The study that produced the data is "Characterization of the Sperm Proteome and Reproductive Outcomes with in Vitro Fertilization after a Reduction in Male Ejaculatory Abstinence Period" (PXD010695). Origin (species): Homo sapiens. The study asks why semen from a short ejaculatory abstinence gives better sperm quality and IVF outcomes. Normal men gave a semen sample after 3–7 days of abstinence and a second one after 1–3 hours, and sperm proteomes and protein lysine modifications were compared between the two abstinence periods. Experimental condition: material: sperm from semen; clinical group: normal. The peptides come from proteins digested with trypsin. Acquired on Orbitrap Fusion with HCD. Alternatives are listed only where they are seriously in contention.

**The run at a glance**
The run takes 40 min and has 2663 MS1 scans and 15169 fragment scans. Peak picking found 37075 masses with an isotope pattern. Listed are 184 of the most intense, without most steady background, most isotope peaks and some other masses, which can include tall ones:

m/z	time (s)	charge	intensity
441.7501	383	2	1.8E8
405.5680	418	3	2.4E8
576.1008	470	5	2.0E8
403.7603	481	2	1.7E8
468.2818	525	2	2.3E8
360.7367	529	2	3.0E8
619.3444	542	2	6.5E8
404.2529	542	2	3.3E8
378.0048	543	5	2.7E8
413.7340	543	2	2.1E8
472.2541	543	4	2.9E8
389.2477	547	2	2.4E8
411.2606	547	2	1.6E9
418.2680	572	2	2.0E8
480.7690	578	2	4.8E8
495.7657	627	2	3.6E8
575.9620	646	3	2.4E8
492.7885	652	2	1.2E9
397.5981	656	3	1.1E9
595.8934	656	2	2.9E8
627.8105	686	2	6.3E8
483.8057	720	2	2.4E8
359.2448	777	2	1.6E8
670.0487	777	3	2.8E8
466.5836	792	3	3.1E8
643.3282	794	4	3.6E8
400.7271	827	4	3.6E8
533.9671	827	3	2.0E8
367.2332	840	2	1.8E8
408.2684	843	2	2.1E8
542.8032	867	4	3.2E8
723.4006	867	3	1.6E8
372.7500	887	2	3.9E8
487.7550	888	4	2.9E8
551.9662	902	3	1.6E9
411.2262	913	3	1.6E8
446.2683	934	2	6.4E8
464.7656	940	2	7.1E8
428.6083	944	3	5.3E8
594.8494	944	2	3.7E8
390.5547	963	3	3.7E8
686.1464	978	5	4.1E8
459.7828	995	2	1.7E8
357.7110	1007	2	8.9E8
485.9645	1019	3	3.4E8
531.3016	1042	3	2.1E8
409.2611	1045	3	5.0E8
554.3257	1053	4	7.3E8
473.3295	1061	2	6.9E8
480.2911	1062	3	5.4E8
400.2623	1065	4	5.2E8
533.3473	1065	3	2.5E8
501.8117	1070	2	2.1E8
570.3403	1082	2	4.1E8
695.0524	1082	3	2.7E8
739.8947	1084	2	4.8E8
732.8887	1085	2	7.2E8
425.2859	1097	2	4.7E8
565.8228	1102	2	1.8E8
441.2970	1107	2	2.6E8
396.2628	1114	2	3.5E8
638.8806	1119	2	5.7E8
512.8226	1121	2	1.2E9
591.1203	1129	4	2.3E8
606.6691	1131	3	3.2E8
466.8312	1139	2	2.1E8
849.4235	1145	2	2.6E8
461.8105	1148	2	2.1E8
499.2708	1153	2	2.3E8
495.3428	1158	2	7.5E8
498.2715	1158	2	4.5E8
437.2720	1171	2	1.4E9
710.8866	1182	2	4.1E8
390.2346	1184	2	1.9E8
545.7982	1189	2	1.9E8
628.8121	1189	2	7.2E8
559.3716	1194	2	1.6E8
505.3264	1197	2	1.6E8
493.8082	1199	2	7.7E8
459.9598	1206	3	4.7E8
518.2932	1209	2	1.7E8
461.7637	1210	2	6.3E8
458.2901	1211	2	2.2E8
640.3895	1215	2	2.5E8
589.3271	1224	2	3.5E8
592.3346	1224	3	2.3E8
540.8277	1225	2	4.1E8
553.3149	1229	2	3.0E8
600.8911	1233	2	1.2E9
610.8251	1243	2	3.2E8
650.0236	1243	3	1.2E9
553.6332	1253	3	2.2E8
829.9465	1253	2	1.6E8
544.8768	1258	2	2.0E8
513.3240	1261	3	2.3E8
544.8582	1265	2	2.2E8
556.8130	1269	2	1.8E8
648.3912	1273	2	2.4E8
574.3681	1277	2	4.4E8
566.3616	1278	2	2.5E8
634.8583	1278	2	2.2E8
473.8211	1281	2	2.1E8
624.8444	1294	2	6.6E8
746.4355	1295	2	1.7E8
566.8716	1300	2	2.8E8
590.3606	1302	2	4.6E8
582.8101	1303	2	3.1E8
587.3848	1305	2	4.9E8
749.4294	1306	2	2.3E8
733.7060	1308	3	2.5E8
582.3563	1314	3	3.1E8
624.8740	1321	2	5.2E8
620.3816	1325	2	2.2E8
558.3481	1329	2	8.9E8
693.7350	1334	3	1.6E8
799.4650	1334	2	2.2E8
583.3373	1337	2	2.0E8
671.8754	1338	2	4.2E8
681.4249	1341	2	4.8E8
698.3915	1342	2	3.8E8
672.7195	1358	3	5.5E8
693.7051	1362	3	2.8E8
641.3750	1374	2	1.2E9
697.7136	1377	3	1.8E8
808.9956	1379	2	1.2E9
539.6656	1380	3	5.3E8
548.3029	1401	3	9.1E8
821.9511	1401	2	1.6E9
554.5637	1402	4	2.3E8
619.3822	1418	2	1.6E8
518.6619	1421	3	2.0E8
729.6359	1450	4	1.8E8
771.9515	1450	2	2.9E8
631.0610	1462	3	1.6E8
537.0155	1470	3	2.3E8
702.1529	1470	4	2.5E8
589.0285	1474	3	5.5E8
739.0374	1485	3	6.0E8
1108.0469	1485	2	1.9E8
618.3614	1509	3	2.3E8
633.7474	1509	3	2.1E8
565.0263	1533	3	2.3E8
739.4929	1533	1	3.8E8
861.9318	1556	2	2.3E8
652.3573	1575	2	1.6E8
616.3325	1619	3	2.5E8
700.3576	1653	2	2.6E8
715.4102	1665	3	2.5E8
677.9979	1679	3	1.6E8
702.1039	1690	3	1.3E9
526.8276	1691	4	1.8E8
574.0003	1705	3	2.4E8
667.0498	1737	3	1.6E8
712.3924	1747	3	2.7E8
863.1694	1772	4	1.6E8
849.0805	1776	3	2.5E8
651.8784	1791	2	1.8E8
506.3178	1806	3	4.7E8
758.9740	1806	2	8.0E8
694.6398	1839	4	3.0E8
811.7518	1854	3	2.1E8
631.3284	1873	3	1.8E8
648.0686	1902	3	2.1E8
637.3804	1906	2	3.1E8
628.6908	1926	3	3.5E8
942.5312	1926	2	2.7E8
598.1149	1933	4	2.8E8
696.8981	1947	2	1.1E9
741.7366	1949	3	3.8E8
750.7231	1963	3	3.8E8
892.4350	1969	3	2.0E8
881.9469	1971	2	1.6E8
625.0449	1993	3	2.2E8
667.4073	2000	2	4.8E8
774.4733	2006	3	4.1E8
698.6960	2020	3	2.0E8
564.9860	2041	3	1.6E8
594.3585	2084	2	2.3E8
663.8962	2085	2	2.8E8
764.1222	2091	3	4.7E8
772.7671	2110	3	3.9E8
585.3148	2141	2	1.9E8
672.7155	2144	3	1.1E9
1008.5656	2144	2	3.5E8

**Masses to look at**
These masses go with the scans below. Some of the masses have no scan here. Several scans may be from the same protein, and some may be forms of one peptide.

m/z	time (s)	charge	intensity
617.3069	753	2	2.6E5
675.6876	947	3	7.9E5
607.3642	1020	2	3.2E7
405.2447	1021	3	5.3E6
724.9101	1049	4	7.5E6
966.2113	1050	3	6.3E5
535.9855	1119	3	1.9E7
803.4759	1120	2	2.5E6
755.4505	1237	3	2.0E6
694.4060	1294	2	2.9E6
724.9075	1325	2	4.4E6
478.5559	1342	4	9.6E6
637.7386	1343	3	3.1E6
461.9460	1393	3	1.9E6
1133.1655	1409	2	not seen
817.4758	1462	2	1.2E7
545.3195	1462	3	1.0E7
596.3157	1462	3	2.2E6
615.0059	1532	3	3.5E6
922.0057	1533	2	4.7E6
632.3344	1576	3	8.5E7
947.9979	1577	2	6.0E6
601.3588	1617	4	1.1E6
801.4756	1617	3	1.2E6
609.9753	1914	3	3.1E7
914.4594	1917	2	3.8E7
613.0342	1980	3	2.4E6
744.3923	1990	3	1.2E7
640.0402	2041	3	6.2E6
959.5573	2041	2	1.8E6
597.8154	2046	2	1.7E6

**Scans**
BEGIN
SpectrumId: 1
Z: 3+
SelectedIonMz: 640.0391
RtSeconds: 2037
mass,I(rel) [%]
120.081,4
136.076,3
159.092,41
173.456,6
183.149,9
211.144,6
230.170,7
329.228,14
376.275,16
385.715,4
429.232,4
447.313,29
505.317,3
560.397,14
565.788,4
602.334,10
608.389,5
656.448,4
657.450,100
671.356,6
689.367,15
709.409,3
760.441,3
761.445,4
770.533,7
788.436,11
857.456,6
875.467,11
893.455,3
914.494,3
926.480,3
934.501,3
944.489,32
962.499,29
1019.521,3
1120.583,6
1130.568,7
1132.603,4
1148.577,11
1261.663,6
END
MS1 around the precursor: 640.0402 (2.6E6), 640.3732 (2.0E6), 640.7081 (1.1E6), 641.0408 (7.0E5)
Top candidate: (tmt)-SGLDSVSSWLPLAK(tmt)
Match confidence: almost certain
Marked peaks:
Imm-W	159.092
int LP-CO	183.149
int LP	211.144
tag ion	230.170
y4++	329.228
y1+	376.275
y2+	447.313
y3+	560.397
b4+	602.334
y4+	657.450
b5-H2O+	671.356
b5+	689.367
a6+	760.441
y5+	770.533
b6+	788.436
b7-H2O+	857.456
b7+	875.467
a8+	934.501
b8-H2O+	944.489
b8+	962.499
a9+	1120.583
b9-H2O+	1130.568
b9+	1148.577
b10+	1261.663

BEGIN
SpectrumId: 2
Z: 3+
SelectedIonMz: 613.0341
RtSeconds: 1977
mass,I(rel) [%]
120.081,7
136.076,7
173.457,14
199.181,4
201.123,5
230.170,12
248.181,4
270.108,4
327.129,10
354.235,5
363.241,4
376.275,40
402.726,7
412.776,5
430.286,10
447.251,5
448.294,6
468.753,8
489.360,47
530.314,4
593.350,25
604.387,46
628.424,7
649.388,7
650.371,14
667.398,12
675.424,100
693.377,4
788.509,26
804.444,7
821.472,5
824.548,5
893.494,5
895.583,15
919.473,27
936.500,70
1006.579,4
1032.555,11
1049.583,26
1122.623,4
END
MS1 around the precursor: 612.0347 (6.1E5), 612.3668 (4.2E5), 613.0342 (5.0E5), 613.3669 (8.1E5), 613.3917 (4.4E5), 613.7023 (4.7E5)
Top candidate: no peptide assigned

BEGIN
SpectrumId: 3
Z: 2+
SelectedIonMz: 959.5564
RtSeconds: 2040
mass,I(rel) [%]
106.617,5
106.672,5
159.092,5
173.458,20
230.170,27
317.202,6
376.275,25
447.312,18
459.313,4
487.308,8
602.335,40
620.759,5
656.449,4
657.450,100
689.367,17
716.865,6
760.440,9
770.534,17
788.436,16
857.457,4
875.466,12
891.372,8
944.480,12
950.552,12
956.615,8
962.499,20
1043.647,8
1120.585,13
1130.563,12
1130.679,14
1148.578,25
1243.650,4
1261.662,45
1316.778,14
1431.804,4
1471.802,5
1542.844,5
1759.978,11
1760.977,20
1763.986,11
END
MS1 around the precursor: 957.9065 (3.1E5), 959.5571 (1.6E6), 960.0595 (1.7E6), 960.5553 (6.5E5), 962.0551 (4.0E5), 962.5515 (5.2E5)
Same neutral mass as scan 1, in a different charge state and at about the same time. Shared peaks include that scan's b7+, b8+, b9+, b10+, y1+, y2+, y4+ and y5+.
Top candidate: (tmt)-SGLDSVSSWLPLAK(tmt)
Match confidence: almost certain
Marked peaks:
Imm-W	159.092
tag ion	230.170
b1+	317.202
y1+	376.275
y2+	447.312
a3+	459.313
b3+	487.308
b4+	602.335
y4+	657.450
b5+	689.367
a6+	760.440
y5+	770.534
b6+	788.436
b7-H2O+	857.457
b7+	875.466
prec-H2O++	950.552
y6+	956.615
b8+	962.499
y7+	1043.647
a9+	1120.585
b9-H2O+	1130.563
y8+	1130.679
b9+	1148.578
b10-H2O+	1243.650
b10+	1261.662
y10+	1316.778
y11+	1431.804
b12+	1471.802
b13+	1542.844

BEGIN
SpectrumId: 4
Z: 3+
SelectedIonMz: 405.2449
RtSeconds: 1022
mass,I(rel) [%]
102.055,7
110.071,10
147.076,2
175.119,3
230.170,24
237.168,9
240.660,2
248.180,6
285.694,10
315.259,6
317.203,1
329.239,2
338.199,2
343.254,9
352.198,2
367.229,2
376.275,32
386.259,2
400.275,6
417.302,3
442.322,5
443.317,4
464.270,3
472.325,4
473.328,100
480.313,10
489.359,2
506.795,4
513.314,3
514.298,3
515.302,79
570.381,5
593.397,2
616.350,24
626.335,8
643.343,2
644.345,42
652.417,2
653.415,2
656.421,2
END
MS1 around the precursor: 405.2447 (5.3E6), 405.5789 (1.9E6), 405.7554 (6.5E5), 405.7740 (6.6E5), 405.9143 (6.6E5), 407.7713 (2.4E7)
Top candidate: (tmt)-IGDEPPK(tmt)
Match confidence: almost certain
Marked peaks:
Imm-E	102.055
tag ion	230.170
y2++	237.168
y3++	285.694
a1+	315.259
b1+	343.254
y1+	376.275
b2+	400.275
y2+	473.328
b3+	515.302
y3+	570.381
a4+	616.350
b4-H2O+	626.335
b4+	644.345

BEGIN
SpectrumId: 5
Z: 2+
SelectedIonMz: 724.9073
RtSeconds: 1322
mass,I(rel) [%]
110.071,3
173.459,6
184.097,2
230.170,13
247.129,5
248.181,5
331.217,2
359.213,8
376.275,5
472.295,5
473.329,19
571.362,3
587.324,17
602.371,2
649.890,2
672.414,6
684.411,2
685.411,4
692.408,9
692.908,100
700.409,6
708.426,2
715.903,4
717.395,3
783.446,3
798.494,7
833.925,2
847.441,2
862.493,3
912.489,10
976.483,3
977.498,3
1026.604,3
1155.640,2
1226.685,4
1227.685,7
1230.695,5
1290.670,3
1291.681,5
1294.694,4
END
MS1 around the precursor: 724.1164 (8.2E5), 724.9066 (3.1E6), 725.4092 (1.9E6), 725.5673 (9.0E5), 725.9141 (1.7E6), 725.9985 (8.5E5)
Top candidate: (tmt)-ELDIM(ox)EPK(tmt)
Match confidence: almost certain
Marked peaks:
tag ion	230.170
a1+	331.217
b1+	359.213
y1+	376.275
b2+	472.295
y2+	473.329
b3+	587.324
y3+	602.371
a4+	672.414
y4-CH4SO+	685.411
prec-CH4SO++	692.908
b4+	700.409
prec-H2O++	715.903
b5-CH4SO+	783.446
y5-CH4SO+	798.494
b5+	847.441
y5+	862.493
b6-CH4SO+	912.489
b6+	976.483
y7-CH4SO+	1026.604

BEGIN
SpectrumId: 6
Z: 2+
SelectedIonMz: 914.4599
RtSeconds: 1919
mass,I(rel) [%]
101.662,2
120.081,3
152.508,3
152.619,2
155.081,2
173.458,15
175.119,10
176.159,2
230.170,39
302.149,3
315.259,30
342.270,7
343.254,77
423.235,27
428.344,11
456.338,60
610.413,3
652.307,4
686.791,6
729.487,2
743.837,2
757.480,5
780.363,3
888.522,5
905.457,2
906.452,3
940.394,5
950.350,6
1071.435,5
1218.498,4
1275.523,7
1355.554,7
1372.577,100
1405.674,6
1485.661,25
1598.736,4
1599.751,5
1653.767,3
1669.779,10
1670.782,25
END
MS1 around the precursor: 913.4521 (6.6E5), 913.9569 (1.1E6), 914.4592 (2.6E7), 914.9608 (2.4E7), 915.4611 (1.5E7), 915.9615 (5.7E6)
Top candidate: (tmt)-IIPGFMC(cam)QGGDFTR
Match confidence: almost certain
Marked peaks:
Imm-F	120.081
int PG	155.081
y1+	175.119
tag ion	230.170
int PGF	302.149
a1+	315.259
b1+	343.254
y3+	423.235
a2+	428.344
b2+	456.338
b4+	610.413
y6+	652.307
y12++	686.791
a5+	729.487
b5+	757.480
y7+	780.363
b6+	888.522
prec-H2O++	905.457
y8+	940.394
y9+	1071.435
y10+	1218.498
y11+	1275.523
y12-NH3+	1355.554
y12+	1372.577
b11+	1405.674
y13+	1485.661

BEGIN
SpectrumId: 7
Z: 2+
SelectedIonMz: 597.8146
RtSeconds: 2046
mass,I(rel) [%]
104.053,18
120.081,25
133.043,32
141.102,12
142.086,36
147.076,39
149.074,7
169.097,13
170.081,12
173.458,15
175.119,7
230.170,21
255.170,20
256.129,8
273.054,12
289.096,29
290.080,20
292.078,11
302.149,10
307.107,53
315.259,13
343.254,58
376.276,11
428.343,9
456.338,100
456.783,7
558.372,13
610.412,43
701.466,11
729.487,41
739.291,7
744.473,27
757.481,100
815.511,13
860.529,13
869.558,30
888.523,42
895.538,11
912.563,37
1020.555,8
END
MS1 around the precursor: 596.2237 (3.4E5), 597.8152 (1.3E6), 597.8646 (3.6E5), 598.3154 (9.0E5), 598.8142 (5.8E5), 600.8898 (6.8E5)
Against scan 6, this peptide measures about 633.29 Da lighter. Shared peaks include scan 6's b1+, b2+, b4+, b5+ and b6+. Shifted by that mass: scan 6's y7+ to 147.076 (y1+ here), y8+ to 307.107 (y2+ here), y12+ to 739.291 (y6+ here).
Top candidate: (tmt)-IIPGFMC(cam)Q
Match confidence: almost certain
Marked peaks:
Imm-M	104.053
Imm-F	120.081
Imm-C(cam)	133.043
y1+	147.076
tag ion	230.170
y2-H2O+	289.096
y2-NH3+	290.080
int MC(cam)	292.078
int PGF	302.149
y2+	307.107
a1+	315.259
b1+	343.254
a2+	428.343
b2+	456.338
b4+	610.412
a5+	729.487
y6+	739.291
b5+	757.481
a6+	860.529
b6+	888.523

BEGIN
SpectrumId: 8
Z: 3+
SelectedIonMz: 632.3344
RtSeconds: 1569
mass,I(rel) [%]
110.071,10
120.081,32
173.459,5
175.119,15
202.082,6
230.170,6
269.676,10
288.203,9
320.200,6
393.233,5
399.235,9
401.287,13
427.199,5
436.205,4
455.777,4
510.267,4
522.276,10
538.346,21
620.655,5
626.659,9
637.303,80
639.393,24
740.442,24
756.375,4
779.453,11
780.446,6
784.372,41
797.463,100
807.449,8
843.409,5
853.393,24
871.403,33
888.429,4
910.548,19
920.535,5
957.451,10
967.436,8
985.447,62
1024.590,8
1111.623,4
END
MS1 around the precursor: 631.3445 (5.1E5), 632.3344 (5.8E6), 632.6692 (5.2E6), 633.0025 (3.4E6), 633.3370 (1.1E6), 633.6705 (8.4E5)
Top candidate: (tmt)-YEDFSNLGTTHLLR
Match confidence: almost certain
Marked peaks:
Imm-H	110.071
Imm-F	120.081
y1+	175.119
int SN	202.082
tag ion	230.170
y4++	269.676
y2+	288.203
y5++	320.200
b1+	393.233
y7++	399.235
y3+	401.287
y8++	455.777
b2+	522.276
y4+	538.346
prec-NH3+++	626.659
b3+	637.303
y5+	639.393
y6+	740.442
a4+	756.375
y7-H2O+	779.453
b4+	784.372
y7+	797.463
a5+	843.409
b5-H2O+	853.393
b5+	871.403
y8+	910.548
a6+	957.451
b6-H2O+	967.436
b6+	985.447
y9+	1024.590
y10+	1111.623

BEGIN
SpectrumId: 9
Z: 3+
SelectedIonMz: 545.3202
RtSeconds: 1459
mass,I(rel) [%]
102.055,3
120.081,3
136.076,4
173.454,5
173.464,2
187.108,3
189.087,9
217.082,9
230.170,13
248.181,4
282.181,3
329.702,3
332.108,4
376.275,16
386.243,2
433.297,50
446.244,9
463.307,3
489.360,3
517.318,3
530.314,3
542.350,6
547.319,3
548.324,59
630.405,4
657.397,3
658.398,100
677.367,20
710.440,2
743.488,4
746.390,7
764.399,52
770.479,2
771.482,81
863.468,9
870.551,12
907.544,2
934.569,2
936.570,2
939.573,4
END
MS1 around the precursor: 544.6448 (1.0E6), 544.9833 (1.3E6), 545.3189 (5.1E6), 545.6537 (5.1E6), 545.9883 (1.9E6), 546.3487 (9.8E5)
Top candidate: (tmt)-SEVLLVSEDGK(tmt)
Match confidence: almost certain
Marked peaks:
Imm-E	102.055
int VS	187.108
int SE-CO	189.087
int SE	217.082
tag ion	230.170
int SED	332.108
y1+	376.275
y2+	433.297
b2+	446.244
a3+	517.318
y3-H2O+	530.314
y3+	548.324
a4+	630.405
b4+	658.398
y4+	677.367
a5+	743.488
y5-H2O+	746.390
y5+	764.399
b5+	771.482
y6+	863.468
b6+	870.551
b7-H2O+	939.573

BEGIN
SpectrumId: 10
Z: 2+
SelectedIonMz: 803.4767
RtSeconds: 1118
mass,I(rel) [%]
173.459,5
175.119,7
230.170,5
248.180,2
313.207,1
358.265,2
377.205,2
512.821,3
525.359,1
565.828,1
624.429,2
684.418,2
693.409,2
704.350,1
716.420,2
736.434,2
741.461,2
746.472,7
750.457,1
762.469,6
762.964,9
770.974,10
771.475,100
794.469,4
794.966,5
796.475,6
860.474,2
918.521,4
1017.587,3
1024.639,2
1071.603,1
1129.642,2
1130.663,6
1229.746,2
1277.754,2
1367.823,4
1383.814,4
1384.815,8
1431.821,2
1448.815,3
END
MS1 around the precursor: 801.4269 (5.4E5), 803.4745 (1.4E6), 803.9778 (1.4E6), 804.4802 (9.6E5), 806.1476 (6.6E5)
Top candidate: (tmt)-M(ox)VLVGDVK(tmt)DR
Match confidence: almost certain
Marked peaks:
y1+	175.119
tag ion	230.170
b1+	377.205
b3-CH4SO+	525.359
b4-CH4SO+	624.429
b9++	716.420
y4+	746.472
prec-CH4SO++	771.475
prec-H2O++	794.469
prec-NH3++	794.966
b6-CH4SO+	796.475
b6+	860.474
y6+	918.521
y7+	1017.587
y8+	1130.663
y9+	1229.746
b9-CH4SO+	1367.823
b9+	1431.821

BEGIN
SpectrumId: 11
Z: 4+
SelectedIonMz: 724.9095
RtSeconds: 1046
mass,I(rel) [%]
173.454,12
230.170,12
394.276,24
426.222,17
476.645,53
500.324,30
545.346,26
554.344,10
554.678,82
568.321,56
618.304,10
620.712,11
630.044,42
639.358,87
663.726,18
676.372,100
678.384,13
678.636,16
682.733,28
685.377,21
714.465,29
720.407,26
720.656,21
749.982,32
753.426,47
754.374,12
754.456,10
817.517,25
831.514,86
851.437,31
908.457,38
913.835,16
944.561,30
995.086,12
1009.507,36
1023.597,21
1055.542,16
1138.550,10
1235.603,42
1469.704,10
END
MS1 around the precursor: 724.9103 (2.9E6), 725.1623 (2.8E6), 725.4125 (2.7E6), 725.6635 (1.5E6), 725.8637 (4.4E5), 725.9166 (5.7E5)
Top candidate: (tmt)-K(tmt)LSPAK(tmt)DAYPETGPDAPQRPA
Match confidence: almost certain
Marked peaks:
tag ion	230.170
b3++	394.276
y8++	426.222
b7+++	476.645
b8+++	500.324
b9+++	554.678
y5+	568.321
y12++	618.304
b11+++	630.044
y6+	639.358
b12+++	663.726
b13+++	682.733
b7++	714.465
prec-H2O++++	720.407
prec-NH3++++	720.656
b8++	749.982
b15+++	753.426
b9++	831.514
y8+	851.437
y9+	908.457
b11++	944.561
b12++	995.086
y10+	1009.507
b13++	1023.597
y18++	1055.542
y11+	1138.550
y12+	1235.603
y14+	1469.704

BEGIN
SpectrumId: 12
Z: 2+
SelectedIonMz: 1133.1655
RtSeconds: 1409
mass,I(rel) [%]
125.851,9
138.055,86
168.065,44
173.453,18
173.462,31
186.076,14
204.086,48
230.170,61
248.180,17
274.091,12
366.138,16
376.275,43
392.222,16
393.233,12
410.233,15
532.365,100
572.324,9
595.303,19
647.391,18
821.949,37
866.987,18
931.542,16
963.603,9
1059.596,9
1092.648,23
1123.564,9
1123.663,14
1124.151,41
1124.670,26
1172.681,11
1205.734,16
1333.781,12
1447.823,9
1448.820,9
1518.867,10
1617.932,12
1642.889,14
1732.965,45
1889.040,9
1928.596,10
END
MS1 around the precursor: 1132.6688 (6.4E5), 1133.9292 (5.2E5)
Top candidate: (tmt)-YVNK(tmt)EIQNAVN(deam)GVK(tmt) at M+1
Match confidence: highly likely
Marked peaks:
tag ion	230.170
y1+	376.275
b1+	393.233
y3+	532.365
y4+	647.391
b11++	866.987
y7+	931.542
b4+	963.603
y8+	1059.596
b5+	1092.648
prec-H2O++	1123.663
prec-NH3++	1124.151
y9+	1172.681
b6+	1205.734
b7+	1333.781
b8+	1447.823
b8+ isotope	1448.820
b9+	1518.867
b10+	1617.932
b11+	1732.965
b13+	1889.040

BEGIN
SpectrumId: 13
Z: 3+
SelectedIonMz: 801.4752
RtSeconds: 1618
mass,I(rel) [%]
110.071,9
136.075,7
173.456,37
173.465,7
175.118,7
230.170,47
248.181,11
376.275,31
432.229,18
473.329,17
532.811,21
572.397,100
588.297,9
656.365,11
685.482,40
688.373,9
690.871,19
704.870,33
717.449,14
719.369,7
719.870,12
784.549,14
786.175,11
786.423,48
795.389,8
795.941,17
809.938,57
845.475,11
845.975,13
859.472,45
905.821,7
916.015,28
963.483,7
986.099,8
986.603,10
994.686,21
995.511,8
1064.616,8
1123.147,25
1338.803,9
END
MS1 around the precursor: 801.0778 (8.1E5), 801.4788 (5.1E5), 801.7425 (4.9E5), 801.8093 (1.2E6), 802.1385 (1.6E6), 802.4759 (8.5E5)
Top candidate: (tmt)-SDFQK(tmt)PSC(cam)PLVLPVK(tmt)
Match confidence: almost certain
Marked peaks:
tag ion	230.170
y1+	376.275
b2+	432.229
b5++	532.811
y3+	572.397
y4+	685.482
b8++	704.870
y5+	784.549
b10++	809.938
b11++	859.472
b12++	916.015
y13++	986.099
y13++ isotope	986.603
y7+	994.686
b5+	1064.616
y10+	1338.803

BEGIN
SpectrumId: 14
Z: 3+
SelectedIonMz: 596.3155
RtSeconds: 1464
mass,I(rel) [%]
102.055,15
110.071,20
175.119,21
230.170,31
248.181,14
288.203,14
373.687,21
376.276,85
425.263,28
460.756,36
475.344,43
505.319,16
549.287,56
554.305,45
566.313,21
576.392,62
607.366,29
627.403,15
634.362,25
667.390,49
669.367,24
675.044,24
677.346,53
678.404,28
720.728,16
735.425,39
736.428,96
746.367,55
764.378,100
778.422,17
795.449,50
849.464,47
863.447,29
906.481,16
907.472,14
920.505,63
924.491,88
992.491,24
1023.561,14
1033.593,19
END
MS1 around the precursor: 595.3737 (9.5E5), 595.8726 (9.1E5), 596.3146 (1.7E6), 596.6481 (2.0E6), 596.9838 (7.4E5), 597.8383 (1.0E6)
Top candidate: (tmt)-FGDQSVEQIEHLR
Match confidence: almost certain
Marked peaks:
Imm-E	102.055
Imm-H	110.071
y1+	175.119
tag ion	230.170
y2+	288.203
y3+	425.263
b3+	549.287
y4+	554.305
y5+	667.390
b4+	677.346
b5-H2O+	746.367
b5+	764.378
y6-NH3+	778.422
y6+	795.449
b6+	863.447
y7-H2O+	906.481
y7-NH3+	907.472
y7+	924.491
b7+	992.491
y8+	1023.561

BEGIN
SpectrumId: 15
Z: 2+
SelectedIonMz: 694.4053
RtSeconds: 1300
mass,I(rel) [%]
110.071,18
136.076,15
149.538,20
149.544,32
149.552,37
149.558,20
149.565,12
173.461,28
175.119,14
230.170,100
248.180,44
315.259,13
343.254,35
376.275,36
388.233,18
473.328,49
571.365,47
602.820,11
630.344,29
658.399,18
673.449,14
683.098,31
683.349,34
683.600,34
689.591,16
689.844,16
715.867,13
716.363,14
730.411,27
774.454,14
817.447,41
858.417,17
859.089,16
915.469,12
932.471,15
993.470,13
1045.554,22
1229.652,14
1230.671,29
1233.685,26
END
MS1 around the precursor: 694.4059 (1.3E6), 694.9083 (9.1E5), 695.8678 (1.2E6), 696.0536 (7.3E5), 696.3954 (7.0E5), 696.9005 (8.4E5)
Top candidate: (tmt)-ILDSPC(cam)PK(tmt)
Match confidence: almost certain
Marked peaks:
tag ion	230.170
a1+	315.259
b1+	343.254
y1+	376.275
y2+	473.328
b3+	571.365
b4+	658.399
y4+	730.411
y5+	817.447
y6+	932.471
y7+	1045.554

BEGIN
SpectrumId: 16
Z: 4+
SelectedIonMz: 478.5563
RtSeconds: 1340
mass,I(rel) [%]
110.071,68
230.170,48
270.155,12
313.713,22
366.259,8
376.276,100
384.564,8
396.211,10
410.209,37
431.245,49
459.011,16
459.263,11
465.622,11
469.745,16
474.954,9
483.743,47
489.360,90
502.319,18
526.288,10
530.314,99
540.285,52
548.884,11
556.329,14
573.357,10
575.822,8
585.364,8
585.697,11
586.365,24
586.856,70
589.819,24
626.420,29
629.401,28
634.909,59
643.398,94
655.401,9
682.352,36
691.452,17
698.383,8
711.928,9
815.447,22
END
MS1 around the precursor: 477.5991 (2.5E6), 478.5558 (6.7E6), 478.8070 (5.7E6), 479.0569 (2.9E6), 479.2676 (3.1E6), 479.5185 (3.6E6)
Top candidate: (tmt)-SNVLGDK(tmt)LHIK(tmt)
Match confidence: almost certain
Marked peaks:
Imm-H	110.071
tag ion	230.170
y3++	313.713
y5+++	366.259
y1+	376.276
b2+	431.245
b9+++	474.954
y2+	489.360
a3+	502.319
b3+	530.314
y5++	548.884
b7++	586.856
y3+	626.420
y7++	634.909
b4+	643.398
y8++	691.452
b9++	711.928
b6+	815.447

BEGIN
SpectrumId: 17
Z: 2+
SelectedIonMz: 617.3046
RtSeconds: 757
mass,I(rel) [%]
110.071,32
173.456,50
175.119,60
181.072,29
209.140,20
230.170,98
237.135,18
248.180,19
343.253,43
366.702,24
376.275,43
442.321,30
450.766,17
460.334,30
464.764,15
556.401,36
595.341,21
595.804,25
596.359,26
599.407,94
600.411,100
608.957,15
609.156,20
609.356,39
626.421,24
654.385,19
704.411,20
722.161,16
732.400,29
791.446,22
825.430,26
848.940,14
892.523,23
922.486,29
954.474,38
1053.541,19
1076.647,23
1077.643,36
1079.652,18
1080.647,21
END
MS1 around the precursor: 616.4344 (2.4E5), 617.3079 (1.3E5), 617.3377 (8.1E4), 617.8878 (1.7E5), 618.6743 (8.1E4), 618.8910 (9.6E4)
Top candidate: unidentified

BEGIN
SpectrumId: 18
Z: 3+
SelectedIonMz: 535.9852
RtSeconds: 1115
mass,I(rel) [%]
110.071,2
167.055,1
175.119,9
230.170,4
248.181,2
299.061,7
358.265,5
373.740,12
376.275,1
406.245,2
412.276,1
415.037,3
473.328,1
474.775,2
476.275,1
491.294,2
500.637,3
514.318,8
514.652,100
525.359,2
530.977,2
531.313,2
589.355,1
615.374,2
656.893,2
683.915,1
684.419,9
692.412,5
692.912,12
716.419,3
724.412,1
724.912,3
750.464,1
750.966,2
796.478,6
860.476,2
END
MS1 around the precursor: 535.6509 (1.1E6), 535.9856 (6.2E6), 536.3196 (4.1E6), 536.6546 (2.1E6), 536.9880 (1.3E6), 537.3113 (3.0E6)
Same neutral mass as scan 10, in a different charge state and at about the same time. The peaks in common include that scan's b6+, b9++ and y1+.
Top candidate: (tmt)-M(ox)VLVGDVK(tmt)DR
Match confidence: highly likely
Marked peaks:
y1+	175.119
tag ion	230.170
y4++	373.740
b2-CH4SO+	412.276
b2+	476.275
prec-CH4SO+++	514.652
b3-CH4SO+	525.359
b3+	589.355
y9++	615.374
b9++	716.419
b6-CH4SO+	796.478
b6+	860.476

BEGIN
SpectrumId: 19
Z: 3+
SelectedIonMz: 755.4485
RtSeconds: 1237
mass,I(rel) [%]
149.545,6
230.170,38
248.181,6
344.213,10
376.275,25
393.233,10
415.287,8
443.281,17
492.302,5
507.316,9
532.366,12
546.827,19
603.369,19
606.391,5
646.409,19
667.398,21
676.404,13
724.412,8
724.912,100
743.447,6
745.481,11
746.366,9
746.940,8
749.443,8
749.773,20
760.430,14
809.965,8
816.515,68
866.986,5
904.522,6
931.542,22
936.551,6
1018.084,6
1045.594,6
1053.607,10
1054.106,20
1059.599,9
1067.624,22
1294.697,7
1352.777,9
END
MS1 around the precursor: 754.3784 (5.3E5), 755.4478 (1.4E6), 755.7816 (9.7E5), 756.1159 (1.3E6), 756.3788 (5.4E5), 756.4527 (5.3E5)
Top candidate: (tmt)-YVNK(tmt)EIQN(deam)AVNGVK(tmt)
Match confidence: almost certain
Marked peaks:
tag ion	230.170
y1+	376.275
b1+	393.233
b2+	492.302
y3+	532.366
b5++	546.827
b6++	603.369
y4+	646.409
b7++	667.398
b8++	724.912
y5+	745.481
prec-H2O+++	749.443
prec-NH3+++	749.773
b9++	760.430
b10++	809.965
y6+	816.515
b11++	866.986
y7+	931.542
y13++	936.551
y8+	1059.599

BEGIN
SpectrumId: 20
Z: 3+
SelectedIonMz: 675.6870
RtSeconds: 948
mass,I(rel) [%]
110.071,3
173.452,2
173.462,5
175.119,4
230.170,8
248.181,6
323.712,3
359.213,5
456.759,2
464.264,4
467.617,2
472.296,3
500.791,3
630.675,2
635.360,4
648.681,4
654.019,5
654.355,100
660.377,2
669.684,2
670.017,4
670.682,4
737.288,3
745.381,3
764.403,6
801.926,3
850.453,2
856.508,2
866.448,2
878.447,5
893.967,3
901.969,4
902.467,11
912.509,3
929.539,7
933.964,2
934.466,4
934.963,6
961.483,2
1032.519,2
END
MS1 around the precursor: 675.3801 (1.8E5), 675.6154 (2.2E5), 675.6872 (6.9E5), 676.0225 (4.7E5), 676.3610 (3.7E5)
Top candidate: (tmt)-EIYENM(ox)APGENK(tmt)R
Match confidence: almost certain
Marked peaks:
y1+	175.119
tag ion	230.170
y3++	323.712
b1+	359.213
y6-NH3++	456.759
b2+	472.296
y7++	500.791
b3+	635.360
prec-CH4SO+++	654.355
prec-H2O+++	669.684
prec-NH3+++	670.017
b4+	764.403
a5+	850.453
b5+	878.447
y6-NH3+	912.509
y6+	929.539
b6-CH4SO+	961.483
b7-CH4SO+	1032.519

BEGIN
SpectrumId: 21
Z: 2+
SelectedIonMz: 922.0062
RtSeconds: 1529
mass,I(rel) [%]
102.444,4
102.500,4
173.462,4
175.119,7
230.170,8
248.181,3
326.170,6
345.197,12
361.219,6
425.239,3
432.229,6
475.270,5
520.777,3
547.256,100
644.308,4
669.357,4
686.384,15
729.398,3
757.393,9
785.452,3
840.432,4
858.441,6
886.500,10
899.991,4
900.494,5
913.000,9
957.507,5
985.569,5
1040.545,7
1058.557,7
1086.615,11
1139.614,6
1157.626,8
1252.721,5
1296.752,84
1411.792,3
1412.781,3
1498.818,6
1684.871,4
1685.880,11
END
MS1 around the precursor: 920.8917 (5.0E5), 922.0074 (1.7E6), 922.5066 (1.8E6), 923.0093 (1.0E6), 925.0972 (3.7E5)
Top candidate: (tmt)-DSDPITVTVPVEVSR
Match confidence: almost certain
Marked peaks:
y1+	175.119
tag ion	230.170
int DPI	326.170
b1+	345.197
y3+	361.219
int VPVE	425.239
b2+	432.229
b3+	547.256
b4+	644.308
y6-NH3+	669.357
y6+	686.384
a5+	729.398
b5+	757.393
y7+	785.452
b6-H2O+	840.432
b6+	858.441
y8+	886.500
prec-H2O++	913.000
b7+	957.507
y9+	985.569
b8-H2O+	1040.545
b8+	1058.557
y10+	1086.615
b9-H2O+	1139.614
b9+	1157.626
y12+	1296.752
y13+	1411.792
y14+	1498.818

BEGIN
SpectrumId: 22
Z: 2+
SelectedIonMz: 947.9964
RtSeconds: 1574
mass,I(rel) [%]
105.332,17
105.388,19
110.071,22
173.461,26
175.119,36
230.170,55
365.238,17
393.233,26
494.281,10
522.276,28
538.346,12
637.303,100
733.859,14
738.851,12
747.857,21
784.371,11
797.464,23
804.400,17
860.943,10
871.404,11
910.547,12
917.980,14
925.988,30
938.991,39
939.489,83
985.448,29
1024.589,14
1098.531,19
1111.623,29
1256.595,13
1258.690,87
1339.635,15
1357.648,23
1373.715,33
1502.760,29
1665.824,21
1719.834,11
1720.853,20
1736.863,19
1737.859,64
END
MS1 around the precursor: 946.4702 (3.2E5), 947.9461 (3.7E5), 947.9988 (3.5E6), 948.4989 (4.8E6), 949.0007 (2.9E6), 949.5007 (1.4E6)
Same neutral mass as scan 8, in a different charge state and at about the same time. Recurring here: scan 8's b5+, b6+, y1+, y4+, y7+, y8+, y9+ and y10+.
Top candidate: (tmt)-YEDFSNLGTTHLLR
Match confidence: almost certain
Marked peaks:
Imm-H	110.071
y1+	175.119
tag ion	230.170
a1+	365.238
b1+	393.233
a2+	494.281
b2+	522.276
y4+	538.346
b3+	637.303
b11-H2O++	738.851
b11++	747.857
b4+	784.371
y7+	797.464
b12++	804.400
b13++	860.943
b5+	871.404
y8+	910.547
prec-H2O++	938.991
prec-NH3++	939.489
b6+	985.448
y9+	1024.589
b7+	1098.531
y10+	1111.623
b9+	1256.595
y11+	1258.690
b10-H2O+	1339.635
b10+	1357.648
y12+	1373.715
y13+	1502.760

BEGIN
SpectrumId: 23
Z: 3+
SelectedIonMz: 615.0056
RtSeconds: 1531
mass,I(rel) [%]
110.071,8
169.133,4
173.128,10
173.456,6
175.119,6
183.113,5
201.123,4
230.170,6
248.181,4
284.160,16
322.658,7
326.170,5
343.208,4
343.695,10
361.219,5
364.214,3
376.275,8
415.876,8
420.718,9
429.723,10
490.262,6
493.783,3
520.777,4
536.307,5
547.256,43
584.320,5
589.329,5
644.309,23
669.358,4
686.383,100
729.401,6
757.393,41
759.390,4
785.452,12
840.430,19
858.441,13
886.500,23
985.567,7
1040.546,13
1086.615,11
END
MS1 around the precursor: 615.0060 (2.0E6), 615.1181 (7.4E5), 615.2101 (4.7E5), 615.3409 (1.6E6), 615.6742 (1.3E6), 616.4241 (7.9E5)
Same neutral mass as scan 21, in a different charge state and at about the same time. The peaks in common include that scan's b6+, y1+, y3+, y6+, y7+, y8+, y9+ and y10+.
Top candidate: (tmt)-DSDPITVTVPVEVSR
Match confidence: almost certain
Marked peaks:
int TV-CO	173.128
y1+	175.119
int TV-H2O	183.113
int TV	201.123
tag ion	230.170
int DPI	326.170
y3-H2O+	343.208
y6++	343.695
y3+	361.219
y4+	490.262
b3+	547.256
y5+	589.329
b4+	644.309
y6-NH3+	669.358
y6+	686.383
a5+	729.401
b5+	757.393
y7+	785.452
b6-H2O+	840.430
b6+	858.441
y8+	886.500
y9+	985.567
b8-H2O+	1040.546
y10+	1086.615

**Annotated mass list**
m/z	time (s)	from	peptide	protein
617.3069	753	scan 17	unlabelled	-
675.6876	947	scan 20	(tmt)-EIYENM(ox)APGENK(tmt)R	PSMD2
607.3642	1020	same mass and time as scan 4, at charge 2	(tmt)-IGDEPPK(tmt)	MLF1
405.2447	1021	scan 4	(tmt)-IGDEPPK(tmt)	MLF1
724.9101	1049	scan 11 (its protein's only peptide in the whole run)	(tmt)-K(tmt)LSPAK(tmt)DAYPETGPDAPQRPA	CMTM1 (rests on one peptide)
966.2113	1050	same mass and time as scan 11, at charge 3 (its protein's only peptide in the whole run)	(tmt)-K(tmt)LSPAK(tmt)DAYPETGPDAPQRPA	CMTM1 (rests on one peptide)
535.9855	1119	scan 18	(tmt)-M(ox)VLVGDVK(tmt)DR	PRPS1 (or a close relative)
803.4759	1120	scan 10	(tmt)-M(ox)VLVGDVK(tmt)DR	PRPS1 (or a close relative)
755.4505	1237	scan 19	(tmt)-YVNK(tmt)EIQN(deam)AVNGVK(tmt)	CLU
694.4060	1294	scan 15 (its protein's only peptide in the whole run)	(tmt)-ILDSPC(cam)PK(tmt)	LRP2BP (rests on one peptide)
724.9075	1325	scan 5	(tmt)-ELDIM(ox)EPK(tmt)	PSMD2
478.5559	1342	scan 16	(tmt)-SNVLGDK(tmt)LHIK(tmt)	MLF1
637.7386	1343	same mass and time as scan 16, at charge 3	(tmt)-SNVLGDK(tmt)LHIK(tmt)	MLF1
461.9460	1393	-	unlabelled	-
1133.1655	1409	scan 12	(tmt)-YVNK(tmt)EIQNAVN(deam)GVK(tmt) at M+1	CLU
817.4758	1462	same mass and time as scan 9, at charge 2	(tmt)-SEVLLVSEDGK(tmt)	NAGK
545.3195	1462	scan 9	(tmt)-SEVLLVSEDGK(tmt)	NAGK
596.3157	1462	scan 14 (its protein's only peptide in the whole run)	(tmt)-FGDQSVEQIEHLR	TBC1D8 (rests on one peptide)
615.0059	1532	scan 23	(tmt)-DSDPITVTVPVEVSR	CLU
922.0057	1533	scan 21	(tmt)-DSDPITVTVPVEVSR	CLU
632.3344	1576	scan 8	(tmt)-YEDFSNLGTTHLLR	UQCRC2
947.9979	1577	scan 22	(tmt)-YEDFSNLGTTHLLR	UQCRC2
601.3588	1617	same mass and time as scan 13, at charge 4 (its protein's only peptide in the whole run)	(tmt)-SDFQK(tmt)PSC(cam)PLVLPVK(tmt)	CIMIP6 (rests on one peptide)
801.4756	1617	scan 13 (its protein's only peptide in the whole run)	(tmt)-SDFQK(tmt)PSC(cam)PLVLPVK(tmt)	CIMIP6 (rests on one peptide)
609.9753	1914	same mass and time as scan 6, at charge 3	(tmt)-IIPGFMC(cam)QGGDFTR	PPIA (or a close relative)
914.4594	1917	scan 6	(tmt)-IIPGFMC(cam)QGGDFTR	PPIA (or a close relative)
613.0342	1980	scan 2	unlabelled	-
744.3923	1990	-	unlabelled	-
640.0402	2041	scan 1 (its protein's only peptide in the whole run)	(tmt)-SGLDSVSSWLPLAK(tmt)	AAGAB (rests on one peptide)
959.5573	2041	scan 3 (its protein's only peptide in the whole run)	(tmt)-SGLDSVSSWLPLAK(tmt)	AAGAB (rests on one peptide)
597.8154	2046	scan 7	(tmt)-IIPGFMC(cam)Q	PPIA (or a close relative)

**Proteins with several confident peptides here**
- Scans 4 and 16: 2 peptides of Myeloid leukemia factor 1 (MLF1, P58340). These scans cover residues 116-122 and 249-259 of its 268 residues.
- Scans 5 and 20: 2 peptides of 26S proteasome non-ATPase regulatory subunit 2 (PSMD2, Q13200). These scans cover residues 108-120 and 336-343 of its 908 residues.
- Scans 6 and 7: 2 peptides of Peptidyl-prolyl cis-trans isomerase A (PPIA, P62937). These scans cover residues 56-69 of its 165 residues. Each could also come from a close relative.
- Scans 12, 19, 21 and 23: 2 peptides of Clusterin (CLU, P10909). These scans cover residues 41-54 and 411-425 of its 449 residues.